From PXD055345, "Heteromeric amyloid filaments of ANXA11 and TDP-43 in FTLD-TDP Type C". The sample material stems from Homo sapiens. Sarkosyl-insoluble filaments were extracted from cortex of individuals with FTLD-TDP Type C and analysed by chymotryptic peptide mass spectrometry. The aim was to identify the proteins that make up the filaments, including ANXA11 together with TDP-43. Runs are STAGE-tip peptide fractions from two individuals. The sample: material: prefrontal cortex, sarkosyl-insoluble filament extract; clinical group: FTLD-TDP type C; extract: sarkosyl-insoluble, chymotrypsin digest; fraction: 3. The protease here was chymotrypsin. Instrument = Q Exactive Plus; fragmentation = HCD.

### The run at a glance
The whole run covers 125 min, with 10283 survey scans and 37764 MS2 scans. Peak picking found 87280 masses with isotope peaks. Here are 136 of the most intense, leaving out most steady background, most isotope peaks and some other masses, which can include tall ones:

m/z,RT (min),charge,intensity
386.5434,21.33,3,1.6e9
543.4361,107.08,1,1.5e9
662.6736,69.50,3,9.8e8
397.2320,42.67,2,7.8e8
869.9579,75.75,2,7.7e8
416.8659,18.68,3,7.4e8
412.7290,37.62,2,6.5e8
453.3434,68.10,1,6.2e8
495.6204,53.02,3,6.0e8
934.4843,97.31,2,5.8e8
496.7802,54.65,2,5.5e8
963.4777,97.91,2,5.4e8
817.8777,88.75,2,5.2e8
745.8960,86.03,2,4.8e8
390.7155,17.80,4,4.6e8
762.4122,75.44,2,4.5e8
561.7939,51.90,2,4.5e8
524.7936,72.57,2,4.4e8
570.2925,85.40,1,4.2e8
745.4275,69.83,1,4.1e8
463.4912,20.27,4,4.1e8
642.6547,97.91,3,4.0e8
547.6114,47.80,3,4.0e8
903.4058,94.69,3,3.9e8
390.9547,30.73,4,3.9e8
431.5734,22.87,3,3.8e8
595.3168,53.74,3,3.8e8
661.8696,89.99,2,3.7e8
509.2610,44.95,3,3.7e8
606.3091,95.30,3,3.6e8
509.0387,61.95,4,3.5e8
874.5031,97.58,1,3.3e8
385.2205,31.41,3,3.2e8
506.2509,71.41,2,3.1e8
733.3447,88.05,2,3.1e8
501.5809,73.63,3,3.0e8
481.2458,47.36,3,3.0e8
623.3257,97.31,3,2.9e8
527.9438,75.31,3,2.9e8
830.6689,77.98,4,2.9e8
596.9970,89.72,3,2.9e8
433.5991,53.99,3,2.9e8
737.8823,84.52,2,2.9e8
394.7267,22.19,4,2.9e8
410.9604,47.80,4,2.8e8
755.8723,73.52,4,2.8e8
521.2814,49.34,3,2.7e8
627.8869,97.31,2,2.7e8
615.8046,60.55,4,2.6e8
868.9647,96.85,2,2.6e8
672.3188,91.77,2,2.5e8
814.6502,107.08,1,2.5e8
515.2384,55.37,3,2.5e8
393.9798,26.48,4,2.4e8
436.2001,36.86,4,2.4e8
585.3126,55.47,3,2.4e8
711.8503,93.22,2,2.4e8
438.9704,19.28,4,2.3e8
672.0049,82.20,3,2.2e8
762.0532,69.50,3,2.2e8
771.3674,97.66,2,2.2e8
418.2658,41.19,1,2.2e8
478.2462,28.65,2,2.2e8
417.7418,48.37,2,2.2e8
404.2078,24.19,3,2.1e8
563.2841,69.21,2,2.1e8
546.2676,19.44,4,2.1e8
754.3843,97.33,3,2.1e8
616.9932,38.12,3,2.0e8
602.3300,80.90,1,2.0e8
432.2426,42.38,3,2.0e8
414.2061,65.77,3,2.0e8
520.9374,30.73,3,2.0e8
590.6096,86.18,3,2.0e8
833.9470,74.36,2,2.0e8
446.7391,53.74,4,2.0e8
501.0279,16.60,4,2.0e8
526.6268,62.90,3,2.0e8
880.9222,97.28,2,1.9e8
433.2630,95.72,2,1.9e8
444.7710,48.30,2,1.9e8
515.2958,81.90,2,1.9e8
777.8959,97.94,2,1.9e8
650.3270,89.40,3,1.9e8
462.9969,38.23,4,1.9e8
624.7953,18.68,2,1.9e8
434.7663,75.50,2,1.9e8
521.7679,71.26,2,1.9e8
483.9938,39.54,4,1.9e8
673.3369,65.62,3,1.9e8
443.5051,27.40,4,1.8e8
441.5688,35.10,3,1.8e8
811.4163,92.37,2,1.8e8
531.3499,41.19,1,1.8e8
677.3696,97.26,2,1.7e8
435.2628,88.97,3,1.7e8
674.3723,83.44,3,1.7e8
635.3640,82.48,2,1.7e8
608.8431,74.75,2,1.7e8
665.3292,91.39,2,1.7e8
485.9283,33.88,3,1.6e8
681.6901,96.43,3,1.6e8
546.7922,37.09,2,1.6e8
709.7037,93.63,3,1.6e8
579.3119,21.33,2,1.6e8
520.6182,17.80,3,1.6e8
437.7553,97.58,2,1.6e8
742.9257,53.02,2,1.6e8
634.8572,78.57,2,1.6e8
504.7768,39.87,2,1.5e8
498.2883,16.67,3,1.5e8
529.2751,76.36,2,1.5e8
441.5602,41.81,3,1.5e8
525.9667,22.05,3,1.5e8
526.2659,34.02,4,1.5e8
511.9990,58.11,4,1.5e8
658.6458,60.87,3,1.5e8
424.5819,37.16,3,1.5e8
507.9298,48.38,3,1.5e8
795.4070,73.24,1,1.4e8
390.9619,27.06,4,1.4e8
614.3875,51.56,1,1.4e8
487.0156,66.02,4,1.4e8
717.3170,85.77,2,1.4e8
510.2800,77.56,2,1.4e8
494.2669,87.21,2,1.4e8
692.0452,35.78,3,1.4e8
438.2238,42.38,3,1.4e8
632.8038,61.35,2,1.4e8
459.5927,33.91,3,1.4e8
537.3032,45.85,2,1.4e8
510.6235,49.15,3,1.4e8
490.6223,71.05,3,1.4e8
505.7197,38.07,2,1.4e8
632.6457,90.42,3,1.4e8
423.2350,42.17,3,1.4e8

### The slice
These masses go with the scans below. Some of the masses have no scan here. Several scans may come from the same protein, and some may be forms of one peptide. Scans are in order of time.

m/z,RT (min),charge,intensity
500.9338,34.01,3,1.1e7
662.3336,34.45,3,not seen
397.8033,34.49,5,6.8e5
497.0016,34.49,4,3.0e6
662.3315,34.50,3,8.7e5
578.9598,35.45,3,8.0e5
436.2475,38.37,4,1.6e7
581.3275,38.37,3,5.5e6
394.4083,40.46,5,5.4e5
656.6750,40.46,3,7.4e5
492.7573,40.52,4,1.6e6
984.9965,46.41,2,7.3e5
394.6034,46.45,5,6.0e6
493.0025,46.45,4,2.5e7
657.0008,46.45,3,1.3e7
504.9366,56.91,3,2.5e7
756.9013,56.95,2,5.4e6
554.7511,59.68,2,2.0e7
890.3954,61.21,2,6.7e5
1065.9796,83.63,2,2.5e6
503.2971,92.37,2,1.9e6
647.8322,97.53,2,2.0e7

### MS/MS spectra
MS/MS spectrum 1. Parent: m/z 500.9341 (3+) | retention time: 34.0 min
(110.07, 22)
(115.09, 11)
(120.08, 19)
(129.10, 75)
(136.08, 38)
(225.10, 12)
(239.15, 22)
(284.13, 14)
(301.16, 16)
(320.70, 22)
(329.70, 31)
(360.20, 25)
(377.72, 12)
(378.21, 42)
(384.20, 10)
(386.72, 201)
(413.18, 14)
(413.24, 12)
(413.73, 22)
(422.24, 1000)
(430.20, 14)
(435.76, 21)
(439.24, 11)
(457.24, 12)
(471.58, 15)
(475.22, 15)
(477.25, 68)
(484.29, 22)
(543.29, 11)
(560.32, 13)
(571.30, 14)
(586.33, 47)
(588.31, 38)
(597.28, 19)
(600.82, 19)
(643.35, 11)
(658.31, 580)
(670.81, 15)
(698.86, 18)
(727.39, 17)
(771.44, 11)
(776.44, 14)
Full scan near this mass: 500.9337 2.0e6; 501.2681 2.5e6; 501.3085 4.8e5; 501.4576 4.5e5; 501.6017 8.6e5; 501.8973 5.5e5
Assignments:
ion	m/z
b3-NH3	284.13
b3	301.16
y3	360.20
b4-NH3	413.18
y7-H2O^2	413.24
y7-NH3^2	413.73
y7^2	422.24
b4	430.20
b8^2	457.24
y4	475.22
internal-IDVR	484.29
b5	543.29
b10^2	571.30
y5	588.31
y10^2	600.82
b6	658.31
y12-NH3^2	698.86
y6-NH3	727.39
Candidates:
1. SGREIDVRIDRNA - 0.50
2. SGREIDVRLDRNA - 0.50
Mass alone cannot separate the I and L versions.

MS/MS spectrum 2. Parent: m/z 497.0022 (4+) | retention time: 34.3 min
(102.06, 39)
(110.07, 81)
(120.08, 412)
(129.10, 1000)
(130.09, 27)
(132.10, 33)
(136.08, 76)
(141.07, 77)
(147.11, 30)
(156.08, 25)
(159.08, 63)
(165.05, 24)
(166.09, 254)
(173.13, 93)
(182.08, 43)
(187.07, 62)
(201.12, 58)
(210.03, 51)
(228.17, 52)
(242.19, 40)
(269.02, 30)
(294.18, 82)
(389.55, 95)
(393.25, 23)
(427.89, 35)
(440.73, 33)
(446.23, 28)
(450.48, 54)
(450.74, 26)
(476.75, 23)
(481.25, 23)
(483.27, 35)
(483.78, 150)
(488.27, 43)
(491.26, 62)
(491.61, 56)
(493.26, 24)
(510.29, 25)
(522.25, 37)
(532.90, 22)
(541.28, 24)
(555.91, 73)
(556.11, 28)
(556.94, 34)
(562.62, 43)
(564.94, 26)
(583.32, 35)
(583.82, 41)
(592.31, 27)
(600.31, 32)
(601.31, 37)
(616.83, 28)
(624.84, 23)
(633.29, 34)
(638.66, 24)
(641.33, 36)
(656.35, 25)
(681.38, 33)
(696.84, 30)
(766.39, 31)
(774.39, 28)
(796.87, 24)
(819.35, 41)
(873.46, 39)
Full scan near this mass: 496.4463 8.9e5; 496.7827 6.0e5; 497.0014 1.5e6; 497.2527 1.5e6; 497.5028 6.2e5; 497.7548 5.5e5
Assignments:
ion	m/z
imm E	102.06
imm F	120.08
a2	159.08
y1	166.09
b2	187.07
y2	294.18
y11^3	389.55
y3	393.25
y12^3	427.89
y16^4	450.48
y16^4 13C	450.74
y9^2	491.26
y15^3	562.62
y11^2	583.82
y16^3	600.31
y17^3	638.66
y12^2	641.33
y7	766.39
b15^2	796.87
b7	819.35
Candidates:
1. ADIKM(ox)EN(deam)GKSKGC(cam)GVVKF - 0.98

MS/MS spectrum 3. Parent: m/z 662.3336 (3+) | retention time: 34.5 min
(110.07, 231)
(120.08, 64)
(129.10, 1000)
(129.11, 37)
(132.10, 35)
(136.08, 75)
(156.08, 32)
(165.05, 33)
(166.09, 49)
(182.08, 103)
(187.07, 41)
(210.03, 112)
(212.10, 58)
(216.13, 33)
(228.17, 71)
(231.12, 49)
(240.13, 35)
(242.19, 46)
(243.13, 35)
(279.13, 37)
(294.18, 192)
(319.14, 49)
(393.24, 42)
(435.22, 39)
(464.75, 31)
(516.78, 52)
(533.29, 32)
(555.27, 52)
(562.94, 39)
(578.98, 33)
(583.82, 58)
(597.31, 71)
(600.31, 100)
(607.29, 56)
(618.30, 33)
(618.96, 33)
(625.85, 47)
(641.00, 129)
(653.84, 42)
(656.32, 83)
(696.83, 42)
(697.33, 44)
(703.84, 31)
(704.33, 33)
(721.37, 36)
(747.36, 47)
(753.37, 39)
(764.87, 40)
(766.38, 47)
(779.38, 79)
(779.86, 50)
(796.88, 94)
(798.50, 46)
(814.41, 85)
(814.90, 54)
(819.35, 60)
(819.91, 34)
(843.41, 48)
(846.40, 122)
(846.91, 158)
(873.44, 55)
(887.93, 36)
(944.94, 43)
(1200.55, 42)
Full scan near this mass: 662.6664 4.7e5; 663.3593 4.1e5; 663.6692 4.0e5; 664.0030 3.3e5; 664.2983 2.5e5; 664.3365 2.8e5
The same neutral mass as scan 2, in a different charge state and at about the same time. Shared peaks include scan 2's b7, b15^2, y1, y2, y3, y7, y11^2 and y16^3.
Assignments:
ion	m/z
imm F	120.08
y1	166.09
b2	187.07
y2	294.18
y3	393.24
y11^2	583.82
y16^3	600.31
prec-CH4SO^3	641.00
prec-H2O^3	656.32
y13-NH3^2	697.33
b6	704.33
y7	766.38
y14^2	779.38
b15^2	796.88
b7	819.35
y15^2	843.41
b16^2	846.40
b16^2 13C	846.91
Candidates:
1. ADIKM(ox)EN(deam)GKSKGC(cam)GVVKF - 0.99

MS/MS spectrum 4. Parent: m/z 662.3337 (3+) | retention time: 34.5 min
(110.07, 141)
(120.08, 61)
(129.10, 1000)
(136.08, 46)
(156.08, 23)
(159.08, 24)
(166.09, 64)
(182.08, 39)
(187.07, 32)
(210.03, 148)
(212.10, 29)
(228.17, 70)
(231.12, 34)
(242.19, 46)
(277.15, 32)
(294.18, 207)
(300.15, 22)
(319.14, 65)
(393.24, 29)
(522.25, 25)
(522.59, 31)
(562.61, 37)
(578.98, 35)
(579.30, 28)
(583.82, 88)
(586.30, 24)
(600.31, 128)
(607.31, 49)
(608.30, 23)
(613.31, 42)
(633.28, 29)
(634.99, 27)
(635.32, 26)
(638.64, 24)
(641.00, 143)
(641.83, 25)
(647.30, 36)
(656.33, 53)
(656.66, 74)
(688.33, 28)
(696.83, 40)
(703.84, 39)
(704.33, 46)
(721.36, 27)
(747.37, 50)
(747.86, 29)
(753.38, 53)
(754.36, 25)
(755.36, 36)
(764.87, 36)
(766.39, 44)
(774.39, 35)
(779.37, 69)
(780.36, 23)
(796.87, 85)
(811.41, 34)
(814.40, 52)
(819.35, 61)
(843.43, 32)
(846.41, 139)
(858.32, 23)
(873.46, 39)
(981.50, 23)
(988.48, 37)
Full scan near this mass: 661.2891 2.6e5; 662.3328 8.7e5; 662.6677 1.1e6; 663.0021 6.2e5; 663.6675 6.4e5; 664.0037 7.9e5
Same precursor as scan 3 and at about the same time. Shared peaks include scan 3's y1, y2, y3, y7, y11^2, y14^2, y15^2 and y16^3.
Assignments:
ion	m/z
imm F	120.08
a2	159.08
y1	166.09
b2	187.07
y2-NH3	277.15
y2	294.18
b3	300.15
y3	393.24
y15^3	562.61
y11^2	583.82
y16^3	600.31
prec-CH4SO^3	641.00
prec-H2O^3	656.33
prec-NH3^3	656.66
b6	704.33
y14-CH4SO^2	747.37
b7-CH4SO	755.36
y7	766.39
y14^2	779.37
b15^2	796.87
b7	819.35
y15^2	843.43
b16^2	846.41
Candidates:
1. ADIKM(ox)EN(deam)GKSKGC(cam)GVVKF - 0.99

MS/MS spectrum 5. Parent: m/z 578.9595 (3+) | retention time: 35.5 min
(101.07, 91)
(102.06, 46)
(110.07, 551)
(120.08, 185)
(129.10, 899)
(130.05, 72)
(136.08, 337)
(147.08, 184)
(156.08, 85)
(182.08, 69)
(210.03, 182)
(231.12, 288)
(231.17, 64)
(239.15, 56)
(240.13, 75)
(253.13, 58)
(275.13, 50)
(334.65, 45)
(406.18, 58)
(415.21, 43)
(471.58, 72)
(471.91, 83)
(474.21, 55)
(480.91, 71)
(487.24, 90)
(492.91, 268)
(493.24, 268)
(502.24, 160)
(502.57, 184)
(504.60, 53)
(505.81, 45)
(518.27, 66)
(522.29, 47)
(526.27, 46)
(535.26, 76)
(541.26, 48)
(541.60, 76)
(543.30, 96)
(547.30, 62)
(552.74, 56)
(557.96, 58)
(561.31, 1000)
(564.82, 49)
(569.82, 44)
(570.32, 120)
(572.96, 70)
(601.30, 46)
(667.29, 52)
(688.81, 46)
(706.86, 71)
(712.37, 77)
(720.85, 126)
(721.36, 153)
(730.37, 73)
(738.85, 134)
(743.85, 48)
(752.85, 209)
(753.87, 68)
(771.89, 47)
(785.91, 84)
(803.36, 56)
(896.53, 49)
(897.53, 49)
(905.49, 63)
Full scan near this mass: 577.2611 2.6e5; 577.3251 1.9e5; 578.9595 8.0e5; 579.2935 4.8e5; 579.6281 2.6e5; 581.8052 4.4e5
Assignments:
ion	m/z
imm E	102.06
imm H	110.07
imm F	120.08
y2	231.17
y7-NH3^2	406.18
prec-H2O^3	572.96
y12-H2O^2	721.36
y12^2	730.37
b12-H2O^2	743.85
b12^2	752.85
Candidates:
1. KM(ox)LKDKFNEC(cam)GHVL - 0.60

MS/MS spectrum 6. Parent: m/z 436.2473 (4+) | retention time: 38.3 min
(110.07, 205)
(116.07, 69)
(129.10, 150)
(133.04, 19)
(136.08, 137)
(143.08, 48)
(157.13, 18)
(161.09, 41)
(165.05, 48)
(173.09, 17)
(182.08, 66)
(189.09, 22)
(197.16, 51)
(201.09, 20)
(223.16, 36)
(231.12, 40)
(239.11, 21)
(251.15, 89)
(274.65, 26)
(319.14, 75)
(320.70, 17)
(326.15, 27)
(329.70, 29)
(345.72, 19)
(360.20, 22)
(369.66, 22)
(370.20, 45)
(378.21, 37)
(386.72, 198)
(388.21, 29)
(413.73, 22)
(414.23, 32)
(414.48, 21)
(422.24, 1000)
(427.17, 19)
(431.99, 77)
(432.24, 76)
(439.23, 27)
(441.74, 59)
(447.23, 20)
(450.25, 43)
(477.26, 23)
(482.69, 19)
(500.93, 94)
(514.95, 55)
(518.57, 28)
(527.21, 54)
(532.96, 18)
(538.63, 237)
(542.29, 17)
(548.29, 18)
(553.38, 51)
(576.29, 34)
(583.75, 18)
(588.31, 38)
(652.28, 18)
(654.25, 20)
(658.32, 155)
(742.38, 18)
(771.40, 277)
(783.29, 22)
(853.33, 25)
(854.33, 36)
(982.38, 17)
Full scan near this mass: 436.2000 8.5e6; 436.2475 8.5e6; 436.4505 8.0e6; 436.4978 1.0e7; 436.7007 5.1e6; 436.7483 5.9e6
Assignments:
ion	m/z
y3	360.20
y7-NH3^2	413.73
y7^2	422.24
prec-NH3^4	431.99
prec-NH3^4 13C	432.24
b8-NH3^2	441.74
b8^2	450.25
y13^3	500.93
y14^3	538.63
y5	588.31
y13-NH3^2	742.38
Candidates:
1. KISGREIDVRLDRNA - 0.45
2. KLSGREIDVRIDRNA - 0.45
Mass alone cannot separate the I and L versions.

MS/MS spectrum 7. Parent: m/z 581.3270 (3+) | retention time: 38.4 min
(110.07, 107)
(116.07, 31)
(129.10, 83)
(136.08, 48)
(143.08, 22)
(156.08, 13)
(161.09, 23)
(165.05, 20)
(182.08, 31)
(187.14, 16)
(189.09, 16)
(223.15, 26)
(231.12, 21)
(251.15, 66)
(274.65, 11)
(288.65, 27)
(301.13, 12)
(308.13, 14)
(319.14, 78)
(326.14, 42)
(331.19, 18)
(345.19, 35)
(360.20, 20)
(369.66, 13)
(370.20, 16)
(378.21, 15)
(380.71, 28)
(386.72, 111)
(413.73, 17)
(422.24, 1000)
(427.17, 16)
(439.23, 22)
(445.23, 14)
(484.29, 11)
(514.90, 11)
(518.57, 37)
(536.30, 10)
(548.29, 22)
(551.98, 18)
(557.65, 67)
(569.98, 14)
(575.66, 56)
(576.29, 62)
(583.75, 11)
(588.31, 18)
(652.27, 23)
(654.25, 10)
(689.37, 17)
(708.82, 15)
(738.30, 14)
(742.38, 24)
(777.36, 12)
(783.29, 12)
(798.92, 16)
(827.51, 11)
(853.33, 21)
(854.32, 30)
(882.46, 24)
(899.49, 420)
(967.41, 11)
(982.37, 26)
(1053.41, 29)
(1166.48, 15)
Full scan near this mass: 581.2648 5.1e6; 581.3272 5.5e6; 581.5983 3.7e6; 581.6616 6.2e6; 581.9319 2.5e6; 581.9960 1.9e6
Assignments:
ion	m/z
y3	360.20
y7-NH3^2	413.73
y7^2	422.24
internal-IDVR	484.29
y9^2	536.30
prec-NH3^3	575.66
y5	588.31
y13-NH3^2	742.38
y14-NH3^2	798.92
b8-NH3	882.46
b8	899.49
Candidates:
1. KISGREIDVRLDRNA - 0.45
2. KLSGREIDVRIDRNA - 0.45
Mass alone cannot separate the I and L versions.

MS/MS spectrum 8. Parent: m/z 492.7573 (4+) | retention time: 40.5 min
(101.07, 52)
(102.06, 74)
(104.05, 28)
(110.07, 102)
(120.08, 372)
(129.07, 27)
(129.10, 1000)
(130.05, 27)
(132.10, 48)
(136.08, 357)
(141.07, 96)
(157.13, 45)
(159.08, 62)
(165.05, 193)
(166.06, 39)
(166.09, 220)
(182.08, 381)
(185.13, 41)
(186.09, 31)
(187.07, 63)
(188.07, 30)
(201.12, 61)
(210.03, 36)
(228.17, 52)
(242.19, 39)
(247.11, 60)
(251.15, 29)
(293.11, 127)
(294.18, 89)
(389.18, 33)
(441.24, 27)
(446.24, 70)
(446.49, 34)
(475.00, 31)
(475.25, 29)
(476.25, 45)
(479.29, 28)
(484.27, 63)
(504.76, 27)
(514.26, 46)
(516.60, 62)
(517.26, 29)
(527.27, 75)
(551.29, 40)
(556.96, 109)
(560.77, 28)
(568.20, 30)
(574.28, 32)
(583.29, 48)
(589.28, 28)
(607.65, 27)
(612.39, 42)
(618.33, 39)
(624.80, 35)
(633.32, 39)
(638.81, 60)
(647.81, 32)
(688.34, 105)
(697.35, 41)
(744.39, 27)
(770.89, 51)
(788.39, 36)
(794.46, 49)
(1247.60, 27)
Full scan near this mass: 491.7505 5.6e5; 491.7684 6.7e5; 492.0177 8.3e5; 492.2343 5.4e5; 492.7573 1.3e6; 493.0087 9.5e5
Compared with scan 3, the neutral mass is about 16.98 Da lighter. The peaks in common include that scan's b2, y1 and y2. Shifted by that mass, divided by the ion's charge: that scan's b15^2 to 788.39, y14^2 to 770.89.
Assignments:
ion	m/z
imm E	102.06
imm M	104.05
imm F	120.08
a2	159.08
y1	166.09
b2	187.07
y2	294.18
y16^4	446.24
y16^4 13C	446.49
y17^4	475.00
y14^3	514.26
y15^3	556.96
b6	688.34
y14^2	770.89
b15^2	788.39
Candidates:
1. ADIKMENGKSKGC(cam)GVVKF - 0.90

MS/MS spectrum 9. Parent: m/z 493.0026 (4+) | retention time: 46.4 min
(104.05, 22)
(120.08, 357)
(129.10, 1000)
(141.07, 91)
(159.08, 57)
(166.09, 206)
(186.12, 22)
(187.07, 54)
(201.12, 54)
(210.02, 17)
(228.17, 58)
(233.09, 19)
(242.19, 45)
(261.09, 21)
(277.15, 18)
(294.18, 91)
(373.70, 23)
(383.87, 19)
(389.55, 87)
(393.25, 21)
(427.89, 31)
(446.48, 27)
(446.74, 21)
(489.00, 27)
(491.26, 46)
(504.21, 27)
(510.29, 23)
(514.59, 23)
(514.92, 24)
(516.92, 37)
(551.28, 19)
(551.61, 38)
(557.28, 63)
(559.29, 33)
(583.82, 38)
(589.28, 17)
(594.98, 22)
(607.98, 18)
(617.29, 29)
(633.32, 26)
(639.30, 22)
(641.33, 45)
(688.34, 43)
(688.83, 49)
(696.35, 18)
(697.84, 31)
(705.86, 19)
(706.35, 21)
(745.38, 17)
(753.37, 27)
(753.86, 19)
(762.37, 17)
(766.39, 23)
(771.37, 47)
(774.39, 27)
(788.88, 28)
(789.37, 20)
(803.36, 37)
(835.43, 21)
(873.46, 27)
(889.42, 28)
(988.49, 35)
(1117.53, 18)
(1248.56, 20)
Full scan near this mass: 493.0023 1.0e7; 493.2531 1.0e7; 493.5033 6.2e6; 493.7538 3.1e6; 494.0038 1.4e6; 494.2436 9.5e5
Relative to scan 8, this peptide measures about 0.98 Da heavier. Recurring here: that scan's b2, b6, y1 and y2. Shifted by that mass, divided by the ion's charge: that scan's b15^2 to 788.88, y14^2 to 771.37, y14^3 to 514.59, y15^3 to 557.28, y16^4 to 446.48.
Assignments:
ion	m/z
imm M	104.05
imm F	120.08
a2	159.08
y1	166.09
internal-GK	186.12
b2	187.07
internal-VK	228.17
internal-ME-CO	233.09
internal-IK	242.19
internal-ME	261.09
y2-NH3	277.15
y2	294.18
y11^3	389.55
y3	393.25
y12^3	427.89
y16^4	446.48
y16^4 13C	446.74
y9^2	491.26
internal-KMEN(deam)	504.21
y14^3	514.59
y14^3 13C	514.92
y15^3	557.28
b5	559.29
y11^2	583.82
y16^3	594.98
y17^3	633.32
y12^2	641.33
b6	688.34
y13^2	705.86
y13^2 13C	706.35
y14-H2O^2	762.37
y7	766.39
y14^2	771.37
b15^2	788.88
b7	803.36
y15^2	835.43
Candidates:
1. ADIKMEN(deam)GKSKGC(cam)GVVKF - 0.99

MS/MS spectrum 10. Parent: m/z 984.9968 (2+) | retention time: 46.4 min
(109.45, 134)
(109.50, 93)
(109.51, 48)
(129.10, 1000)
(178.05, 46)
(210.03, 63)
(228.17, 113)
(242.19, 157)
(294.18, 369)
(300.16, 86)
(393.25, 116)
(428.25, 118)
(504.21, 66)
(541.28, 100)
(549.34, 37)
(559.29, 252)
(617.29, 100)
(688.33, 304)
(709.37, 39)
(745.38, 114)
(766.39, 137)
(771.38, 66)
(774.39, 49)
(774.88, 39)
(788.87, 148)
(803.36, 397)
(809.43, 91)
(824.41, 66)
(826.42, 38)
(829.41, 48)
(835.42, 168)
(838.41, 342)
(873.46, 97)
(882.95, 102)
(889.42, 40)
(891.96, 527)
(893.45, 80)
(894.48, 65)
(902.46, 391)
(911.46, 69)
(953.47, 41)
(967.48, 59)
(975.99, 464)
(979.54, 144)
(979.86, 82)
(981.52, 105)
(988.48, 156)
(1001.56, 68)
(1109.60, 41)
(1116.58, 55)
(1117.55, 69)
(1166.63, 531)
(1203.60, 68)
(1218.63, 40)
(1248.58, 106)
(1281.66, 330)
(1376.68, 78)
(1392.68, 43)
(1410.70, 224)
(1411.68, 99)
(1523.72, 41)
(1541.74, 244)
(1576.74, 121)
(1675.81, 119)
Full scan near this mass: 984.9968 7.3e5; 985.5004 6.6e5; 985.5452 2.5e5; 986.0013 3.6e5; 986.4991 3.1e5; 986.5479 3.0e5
The same neutral mass as scan 9, at another charge and at about the same time. Shared peaks include that scan's b6, b7, b15^2, y2, y3, y7, y14^2 and y15^2.
Assignments:
ion	m/z
internal-VK	228.17
internal-IK	242.19
y2	294.18
b3	300.16
y3	393.25
b4	428.25
internal-KMEN(deam)	504.21
b5-H2O	541.28
y5	549.34
b5	559.29
b6	688.33
y6	709.37
y7	766.39
y14^2	771.38
b15^2	788.87
b7	803.36
y15-H2O^2	826.42
b16-H2O^2	829.41
y15^2	835.42
b16^2	838.41
y16-H2O^2	882.95
y16^2	891.96
b17-H2O^2	893.45
y8	894.48
b17^2	902.46
prec-H2O^2	975.99
y9	981.52
b9	988.48
y10	1109.60
y11	1166.63
b11	1203.60
y12	1281.66
y13-H2O	1392.68
y13	1410.70
y14-H2O	1523.72
y14	1541.74
b15	1576.74
b16	1675.81
Candidates:
1. ADIKMEN(deam)GKSKGC(cam)GVVKF - 0.99

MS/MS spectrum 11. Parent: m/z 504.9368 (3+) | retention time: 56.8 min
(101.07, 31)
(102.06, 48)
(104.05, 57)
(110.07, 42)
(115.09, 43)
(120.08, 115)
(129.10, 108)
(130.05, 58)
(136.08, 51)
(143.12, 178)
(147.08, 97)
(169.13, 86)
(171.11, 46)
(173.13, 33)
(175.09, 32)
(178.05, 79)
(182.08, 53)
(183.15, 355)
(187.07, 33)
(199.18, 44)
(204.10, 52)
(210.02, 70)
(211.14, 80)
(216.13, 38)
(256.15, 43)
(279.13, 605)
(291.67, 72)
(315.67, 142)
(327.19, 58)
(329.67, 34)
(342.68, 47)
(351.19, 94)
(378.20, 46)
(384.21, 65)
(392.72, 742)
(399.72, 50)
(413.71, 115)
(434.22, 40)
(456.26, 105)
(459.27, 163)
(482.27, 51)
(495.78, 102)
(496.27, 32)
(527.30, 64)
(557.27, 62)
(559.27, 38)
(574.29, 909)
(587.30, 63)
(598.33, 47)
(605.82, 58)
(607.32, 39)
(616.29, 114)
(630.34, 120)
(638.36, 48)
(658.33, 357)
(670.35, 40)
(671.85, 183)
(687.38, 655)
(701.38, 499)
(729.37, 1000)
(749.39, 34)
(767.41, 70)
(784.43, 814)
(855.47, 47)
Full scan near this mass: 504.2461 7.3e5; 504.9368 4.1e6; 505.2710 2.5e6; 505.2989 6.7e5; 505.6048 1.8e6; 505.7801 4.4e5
Assignments:
ion	m/z
imm Q	101.07
imm E	102.06
imm M	104.05
y1-NH3	130.05
a2	143.12
y1	147.08
b2	171.11
internal-PI-CO	183.15
y2-NH3	187.07
y2	204.10
internal-PI	211.14
y5-NH3^2	279.13
b6^2	329.67
y7-NH3^2	384.21
y7^2	392.72
b8^2	413.71
b4	456.26
y4	459.27
internal-PIDR	482.27
y5-NH3	557.27
y5	574.29
b5	587.30
b11^2	605.82
y11^2	607.32
a6	630.34
internal-PIDRVG	638.36
b6	658.33
y6-NH3	670.35
y12^2	671.85
y6	687.38
a7	701.38
b7	729.37
y7-NH3	767.41
y7	784.43
y8	855.47
Candidates:
1. GLERMAAPIDRVGQ - 0.99

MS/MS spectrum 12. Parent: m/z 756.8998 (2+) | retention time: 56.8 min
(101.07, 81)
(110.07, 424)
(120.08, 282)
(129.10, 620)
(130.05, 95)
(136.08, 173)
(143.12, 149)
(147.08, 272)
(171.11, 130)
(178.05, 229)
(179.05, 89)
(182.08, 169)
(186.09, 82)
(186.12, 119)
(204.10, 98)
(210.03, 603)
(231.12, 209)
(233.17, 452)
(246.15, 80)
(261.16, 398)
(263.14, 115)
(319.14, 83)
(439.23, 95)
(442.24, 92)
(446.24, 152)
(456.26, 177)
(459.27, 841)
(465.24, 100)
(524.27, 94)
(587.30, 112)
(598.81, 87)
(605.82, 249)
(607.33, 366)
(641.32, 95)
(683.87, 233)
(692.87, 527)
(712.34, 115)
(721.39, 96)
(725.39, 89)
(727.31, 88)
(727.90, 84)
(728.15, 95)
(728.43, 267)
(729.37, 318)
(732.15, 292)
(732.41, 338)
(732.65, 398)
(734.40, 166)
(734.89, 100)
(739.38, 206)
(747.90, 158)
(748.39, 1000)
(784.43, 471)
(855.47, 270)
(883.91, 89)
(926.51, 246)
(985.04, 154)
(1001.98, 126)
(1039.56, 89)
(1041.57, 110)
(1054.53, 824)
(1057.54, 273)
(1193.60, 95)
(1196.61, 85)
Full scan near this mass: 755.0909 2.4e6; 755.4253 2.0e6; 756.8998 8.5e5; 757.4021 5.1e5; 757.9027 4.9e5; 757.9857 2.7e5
Same neutral mass as scan 11, in a different charge state and at about the same time. Recurring here: scan 11's b7, b11^2, y1, y2, y4, y7, y8 and y11^2.
Assignments:
ion	m/z
imm Q	101.07
y1-NH3	130.05
a2	143.12
y1	147.08
b2	171.11
y2-H2O	186.09
y2	204.10
b4-NH3	439.23
y4-NH3	442.24
b4	456.26
y4	459.27
b5	587.30
y11-NH3^2	598.81
b11^2	605.82
y11^2	607.33
b13^2	683.87
b7-NH3	712.34
b7	729.37
prec-H2O^2	747.90
prec-NH3^2	748.39
y7	784.43
y8	855.47
y9	926.51
b10	1054.53
y10	1057.54
b11-NH3	1193.60
y11-NH3	1196.61
Candidates:
1. GLERMAAPIDRVGQ - 0.99

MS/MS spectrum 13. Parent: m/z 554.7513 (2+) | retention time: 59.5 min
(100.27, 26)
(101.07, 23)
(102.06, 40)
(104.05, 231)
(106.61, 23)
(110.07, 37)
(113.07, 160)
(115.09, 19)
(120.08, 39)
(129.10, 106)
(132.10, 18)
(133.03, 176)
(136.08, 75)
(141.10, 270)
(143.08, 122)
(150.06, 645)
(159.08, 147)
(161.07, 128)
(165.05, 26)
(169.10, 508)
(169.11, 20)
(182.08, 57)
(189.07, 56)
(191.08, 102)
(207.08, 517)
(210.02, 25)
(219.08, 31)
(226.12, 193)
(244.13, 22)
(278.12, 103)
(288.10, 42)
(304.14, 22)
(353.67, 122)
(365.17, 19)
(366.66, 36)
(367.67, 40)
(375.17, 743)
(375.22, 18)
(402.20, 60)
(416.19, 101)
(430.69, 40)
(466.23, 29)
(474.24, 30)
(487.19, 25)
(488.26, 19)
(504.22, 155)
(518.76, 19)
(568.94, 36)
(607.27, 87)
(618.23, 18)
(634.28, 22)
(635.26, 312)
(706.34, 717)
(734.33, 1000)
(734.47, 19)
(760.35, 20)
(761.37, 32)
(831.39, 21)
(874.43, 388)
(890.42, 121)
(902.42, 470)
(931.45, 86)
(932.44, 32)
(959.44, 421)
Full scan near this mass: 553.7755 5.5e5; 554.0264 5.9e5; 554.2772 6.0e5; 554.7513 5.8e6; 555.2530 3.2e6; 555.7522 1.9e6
Assignments:
ion	m/z
imm E	102.06
imm M	104.05
internal-PA-CO	141.10
y1	150.06
internal-PA	169.10
y2-H2O	189.07
a2	191.08
y2	207.08
b2	219.08
internal-PAG	226.12
y3	278.12
b6^2	367.67
y4	375.17
b7^2	416.19
y5	474.24
b4-NH3	487.19
b4	504.22
a5	607.27
b5-NH3	618.23
b5	635.26
a6	706.34
b6	734.33
b7	831.39
a8	874.43
y8	890.42
b8	902.42
a9	931.45
b9	959.44
Candidates:
1. SMERMVPAGM - 0.99

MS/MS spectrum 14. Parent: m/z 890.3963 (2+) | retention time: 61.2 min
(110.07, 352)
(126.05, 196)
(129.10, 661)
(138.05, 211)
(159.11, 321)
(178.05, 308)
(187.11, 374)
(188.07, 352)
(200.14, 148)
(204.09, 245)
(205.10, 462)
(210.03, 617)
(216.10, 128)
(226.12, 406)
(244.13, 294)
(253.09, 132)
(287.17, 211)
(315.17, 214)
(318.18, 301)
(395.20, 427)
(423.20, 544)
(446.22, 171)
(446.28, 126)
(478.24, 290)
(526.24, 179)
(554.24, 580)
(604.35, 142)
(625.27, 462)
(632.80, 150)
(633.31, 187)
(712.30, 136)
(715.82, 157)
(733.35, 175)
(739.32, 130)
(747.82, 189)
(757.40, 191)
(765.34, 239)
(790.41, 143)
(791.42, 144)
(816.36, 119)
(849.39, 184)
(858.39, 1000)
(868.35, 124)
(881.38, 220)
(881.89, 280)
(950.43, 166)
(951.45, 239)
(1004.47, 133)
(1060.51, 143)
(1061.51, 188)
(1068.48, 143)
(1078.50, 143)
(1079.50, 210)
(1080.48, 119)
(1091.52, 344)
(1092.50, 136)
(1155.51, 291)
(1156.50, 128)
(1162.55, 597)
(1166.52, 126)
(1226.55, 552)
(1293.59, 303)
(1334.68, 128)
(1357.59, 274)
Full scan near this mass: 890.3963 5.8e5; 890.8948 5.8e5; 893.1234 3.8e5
Assignments:
ion	m/z
imm H	110.07
a4	395.20
b4	423.20
a5	526.24
b5	554.24
b6	625.27
b7	712.30
y13-CH4SO^2	715.82
y6	739.32
y13^2	747.82
b14^2	765.34
prec-CH4SO^2	858.39
y7	868.35
prec-H2O^2	881.38
prec-NH3^2	881.89
y9	1068.48
y10-CH4SO	1091.52
y10	1155.51
y11-CH4SO	1162.55
y11	1226.55
y12-CH4SO	1293.59
y12	1357.59
Candidates:
1. GLDHMASSIERM(ox)GQTM - 0.99

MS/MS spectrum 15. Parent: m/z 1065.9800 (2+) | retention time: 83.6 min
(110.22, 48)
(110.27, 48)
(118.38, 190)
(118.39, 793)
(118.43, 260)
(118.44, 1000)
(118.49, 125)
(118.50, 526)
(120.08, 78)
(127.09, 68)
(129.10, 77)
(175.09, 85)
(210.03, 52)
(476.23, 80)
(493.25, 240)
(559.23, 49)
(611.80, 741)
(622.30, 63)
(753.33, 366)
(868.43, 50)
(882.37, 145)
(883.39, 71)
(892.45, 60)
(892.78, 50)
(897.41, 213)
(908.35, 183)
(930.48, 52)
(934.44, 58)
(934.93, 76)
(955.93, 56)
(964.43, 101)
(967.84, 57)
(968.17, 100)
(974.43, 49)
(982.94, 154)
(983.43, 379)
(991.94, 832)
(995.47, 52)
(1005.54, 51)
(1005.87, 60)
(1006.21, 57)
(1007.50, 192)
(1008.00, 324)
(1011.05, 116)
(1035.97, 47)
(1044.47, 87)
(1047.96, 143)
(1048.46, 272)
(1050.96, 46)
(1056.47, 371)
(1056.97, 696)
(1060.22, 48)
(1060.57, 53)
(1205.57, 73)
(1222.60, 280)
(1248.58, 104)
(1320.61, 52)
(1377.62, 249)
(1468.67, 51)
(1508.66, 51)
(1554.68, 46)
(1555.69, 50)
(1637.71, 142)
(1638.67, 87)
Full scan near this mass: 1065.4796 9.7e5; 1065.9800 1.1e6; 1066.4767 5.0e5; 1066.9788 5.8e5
Assignments:
ion	m/z
imm F	120.08
a2	175.09
y4-NH3	476.23
y4	493.25
b8	559.23
y10^2	611.80
y5	622.30
y6	753.33
y7	882.37
b18^2	897.41
b11	908.35
y19-NH3^2	955.93
y19^2	964.43
b20-NH3^2	974.43
b20^2	982.94
y8	995.47
prec-H2O^2	1056.47
prec-NH3^2	1056.97
y10-NH3	1205.57
y10	1222.60
b14	1248.58
y11-NH3	1320.61
b15	1377.62
b16	1508.66
y13-NH3	1554.68
y13-NH3 13C	1555.69
b17	1637.71
Candidates:
1. AMGGGGGASFDRAIEMERGNF picked at isotope +1 - 0.99

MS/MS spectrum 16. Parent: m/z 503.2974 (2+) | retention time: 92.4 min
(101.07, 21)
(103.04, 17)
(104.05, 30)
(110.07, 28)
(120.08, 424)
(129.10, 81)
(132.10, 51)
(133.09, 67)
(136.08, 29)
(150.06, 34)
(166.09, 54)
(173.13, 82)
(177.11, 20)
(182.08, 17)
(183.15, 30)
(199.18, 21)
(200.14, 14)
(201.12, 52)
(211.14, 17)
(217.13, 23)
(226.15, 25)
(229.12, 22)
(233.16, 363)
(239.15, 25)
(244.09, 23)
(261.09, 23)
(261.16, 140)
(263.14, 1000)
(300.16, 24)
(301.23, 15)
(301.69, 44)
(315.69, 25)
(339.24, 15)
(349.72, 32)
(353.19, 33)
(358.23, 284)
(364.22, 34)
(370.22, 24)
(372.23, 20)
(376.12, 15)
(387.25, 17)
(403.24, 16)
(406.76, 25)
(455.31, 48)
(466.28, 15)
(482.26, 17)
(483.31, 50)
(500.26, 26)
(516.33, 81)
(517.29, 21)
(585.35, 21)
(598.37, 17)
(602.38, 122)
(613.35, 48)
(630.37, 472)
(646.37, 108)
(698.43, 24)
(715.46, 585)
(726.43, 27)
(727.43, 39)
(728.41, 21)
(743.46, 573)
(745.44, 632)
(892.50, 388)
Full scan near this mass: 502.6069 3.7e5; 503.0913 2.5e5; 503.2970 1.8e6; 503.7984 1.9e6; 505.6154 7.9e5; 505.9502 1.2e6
Assignments:
ion	m/z
imm F	120.08
y1	166.09
internal-LP-CO	183.15
internal-LP	211.14
a2	233.16
b2	261.16
y2	263.14
b5^2	315.69
internal-VRN	370.22
b6^2	372.23
internal-FVR	403.24
internal-VRNL	483.31
b4	516.33
internal-FVRN	517.29
a5	602.38
b5-NH3	613.35
b5	630.37
y5	646.37
a6	715.46
b6-NH3	726.43
y6-NH3	728.41
b6	743.46
y6	745.44
y7	892.50
Candidates:
1. IFVRNLPF - 0.99

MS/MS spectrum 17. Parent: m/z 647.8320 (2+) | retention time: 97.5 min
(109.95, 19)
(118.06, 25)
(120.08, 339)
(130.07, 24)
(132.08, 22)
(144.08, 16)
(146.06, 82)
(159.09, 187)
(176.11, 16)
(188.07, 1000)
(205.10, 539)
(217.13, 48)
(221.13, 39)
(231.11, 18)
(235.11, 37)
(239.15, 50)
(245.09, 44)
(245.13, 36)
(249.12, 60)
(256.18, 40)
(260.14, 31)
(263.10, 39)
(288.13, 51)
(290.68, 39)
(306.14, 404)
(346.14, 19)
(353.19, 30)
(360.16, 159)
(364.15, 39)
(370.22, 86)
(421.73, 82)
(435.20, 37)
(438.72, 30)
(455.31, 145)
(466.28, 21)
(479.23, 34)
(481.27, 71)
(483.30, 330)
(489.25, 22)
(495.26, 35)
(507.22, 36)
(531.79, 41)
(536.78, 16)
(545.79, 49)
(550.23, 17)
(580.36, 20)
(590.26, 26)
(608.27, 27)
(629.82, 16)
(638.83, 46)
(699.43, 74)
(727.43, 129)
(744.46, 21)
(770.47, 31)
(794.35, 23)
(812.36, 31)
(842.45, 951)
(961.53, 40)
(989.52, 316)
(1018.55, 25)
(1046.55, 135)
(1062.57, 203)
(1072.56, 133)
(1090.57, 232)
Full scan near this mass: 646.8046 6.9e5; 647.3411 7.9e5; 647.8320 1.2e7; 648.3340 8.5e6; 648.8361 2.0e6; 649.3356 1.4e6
Assignments:
ion	m/z
imm F	120.08
imm W	159.09
y1	205.10
internal-PF-CO	217.13
internal-FT-CO	221.13
internal-FT-H2O	231.11
internal-FD-CO	235.11
b2-NH3	239.15
internal-PF	245.13
internal-FT	249.12
b2	256.18
internal-FD	263.10
y2-H2O	288.13
b5^2	290.68
y2	306.14
internal-DFT-H2O	346.14
b3-NH3	353.19
internal-PFD	360.16
internal-DFT	364.15
b3	370.22
b7^2	421.73
y3-H2O	435.20
a4	455.31
b4-NH3	466.28
b4	483.30
b8^2	495.26
internal-PFDF	507.22
b9-H2O^2	536.78
b9^2	545.79
y4-H2O	550.23
b5	580.36
internal-PFDFT	608.27
prec-H2O^2	638.83
a6	699.43
b6	727.43
y6-H2O	794.35
y6	812.36
b7	842.45
a8	961.53
b8	989.52
a9	1062.57
b9-H2O	1072.56
b9	1090.57
Candidates:
1. VRNLPFDFTW - 0.99

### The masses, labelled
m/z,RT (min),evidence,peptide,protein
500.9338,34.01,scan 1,SGREIDVRIDRNA (I or L uncertain),HNRNPM (or a close relative)
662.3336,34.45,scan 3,ADIKM(ox)EN(deam)GKSKGC(cam)GVVKF,HNRNPM
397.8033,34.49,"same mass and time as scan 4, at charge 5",ADIKM(ox)EN(deam)GKSKGC(cam)GVVKF,HNRNPM
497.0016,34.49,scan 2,ADIKM(ox)EN(deam)GKSKGC(cam)GVVKF,HNRNPM
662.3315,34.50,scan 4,ADIKM(ox)EN(deam)GKSKGC(cam)GVVKF,HNRNPM
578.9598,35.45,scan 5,KM(ox)LKDKFNEC(cam)GHVL (uncertain),"HNRNPM, if the peptide is right"
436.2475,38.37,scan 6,KISGREIDVRLDRNA (I or L uncertain),HNRNPM (or a close relative)
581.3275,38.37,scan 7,KISGREIDVRLDRNA (I or L uncertain),HNRNPM (or a close relative)
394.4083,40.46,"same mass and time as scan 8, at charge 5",ADIKMENGKSKGC(cam)GVVKF,HNRNPM
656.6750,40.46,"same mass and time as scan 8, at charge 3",ADIKMENGKSKGC(cam)GVVKF,HNRNPM
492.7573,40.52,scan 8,ADIKMENGKSKGC(cam)GVVKF,HNRNPM
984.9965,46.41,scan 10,ADIKMEN(deam)GKSKGC(cam)GVVKF,HNRNPM
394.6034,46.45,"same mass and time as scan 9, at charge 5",ADIKMEN(deam)GKSKGC(cam)GVVKF,HNRNPM
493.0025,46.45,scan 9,ADIKMEN(deam)GKSKGC(cam)GVVKF,HNRNPM
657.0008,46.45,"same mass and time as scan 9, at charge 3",ADIKMEN(deam)GKSKGC(cam)GVVKF,HNRNPM
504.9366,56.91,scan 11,GLERMAAPIDRVGQ,HNRNPM
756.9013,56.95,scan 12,GLERMAAPIDRVGQ,HNRNPM
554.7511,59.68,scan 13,SMERMVPAGM,HNRNPM
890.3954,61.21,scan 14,GLDHMASSIERM(ox)GQTM,HNRNPM
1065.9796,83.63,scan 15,AMGGGGGASFDRAIEMERGNF picked at isotope +1,HNRNPM
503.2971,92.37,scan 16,IFVRNLPF,HNRNPM (or a close relative)
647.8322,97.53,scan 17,VRNLPFDFTW,HNRNPM

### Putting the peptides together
- Scans 1, 2, 3, 4, 6, 7, 8, 9, 10, 11, 12, 13, 14, 15, 16 and 17: 9 peptides of Heterogeneous nuclear ribonucleoprotein M (HNRNPM, P52272). These scans cover residues 461-476, 493-506, 528-537, 610-630, 655-666, 682-699 and 716-730 of its 730 residues. 3 of the peptides could also come from a close relative. Scan 5 may belong here too.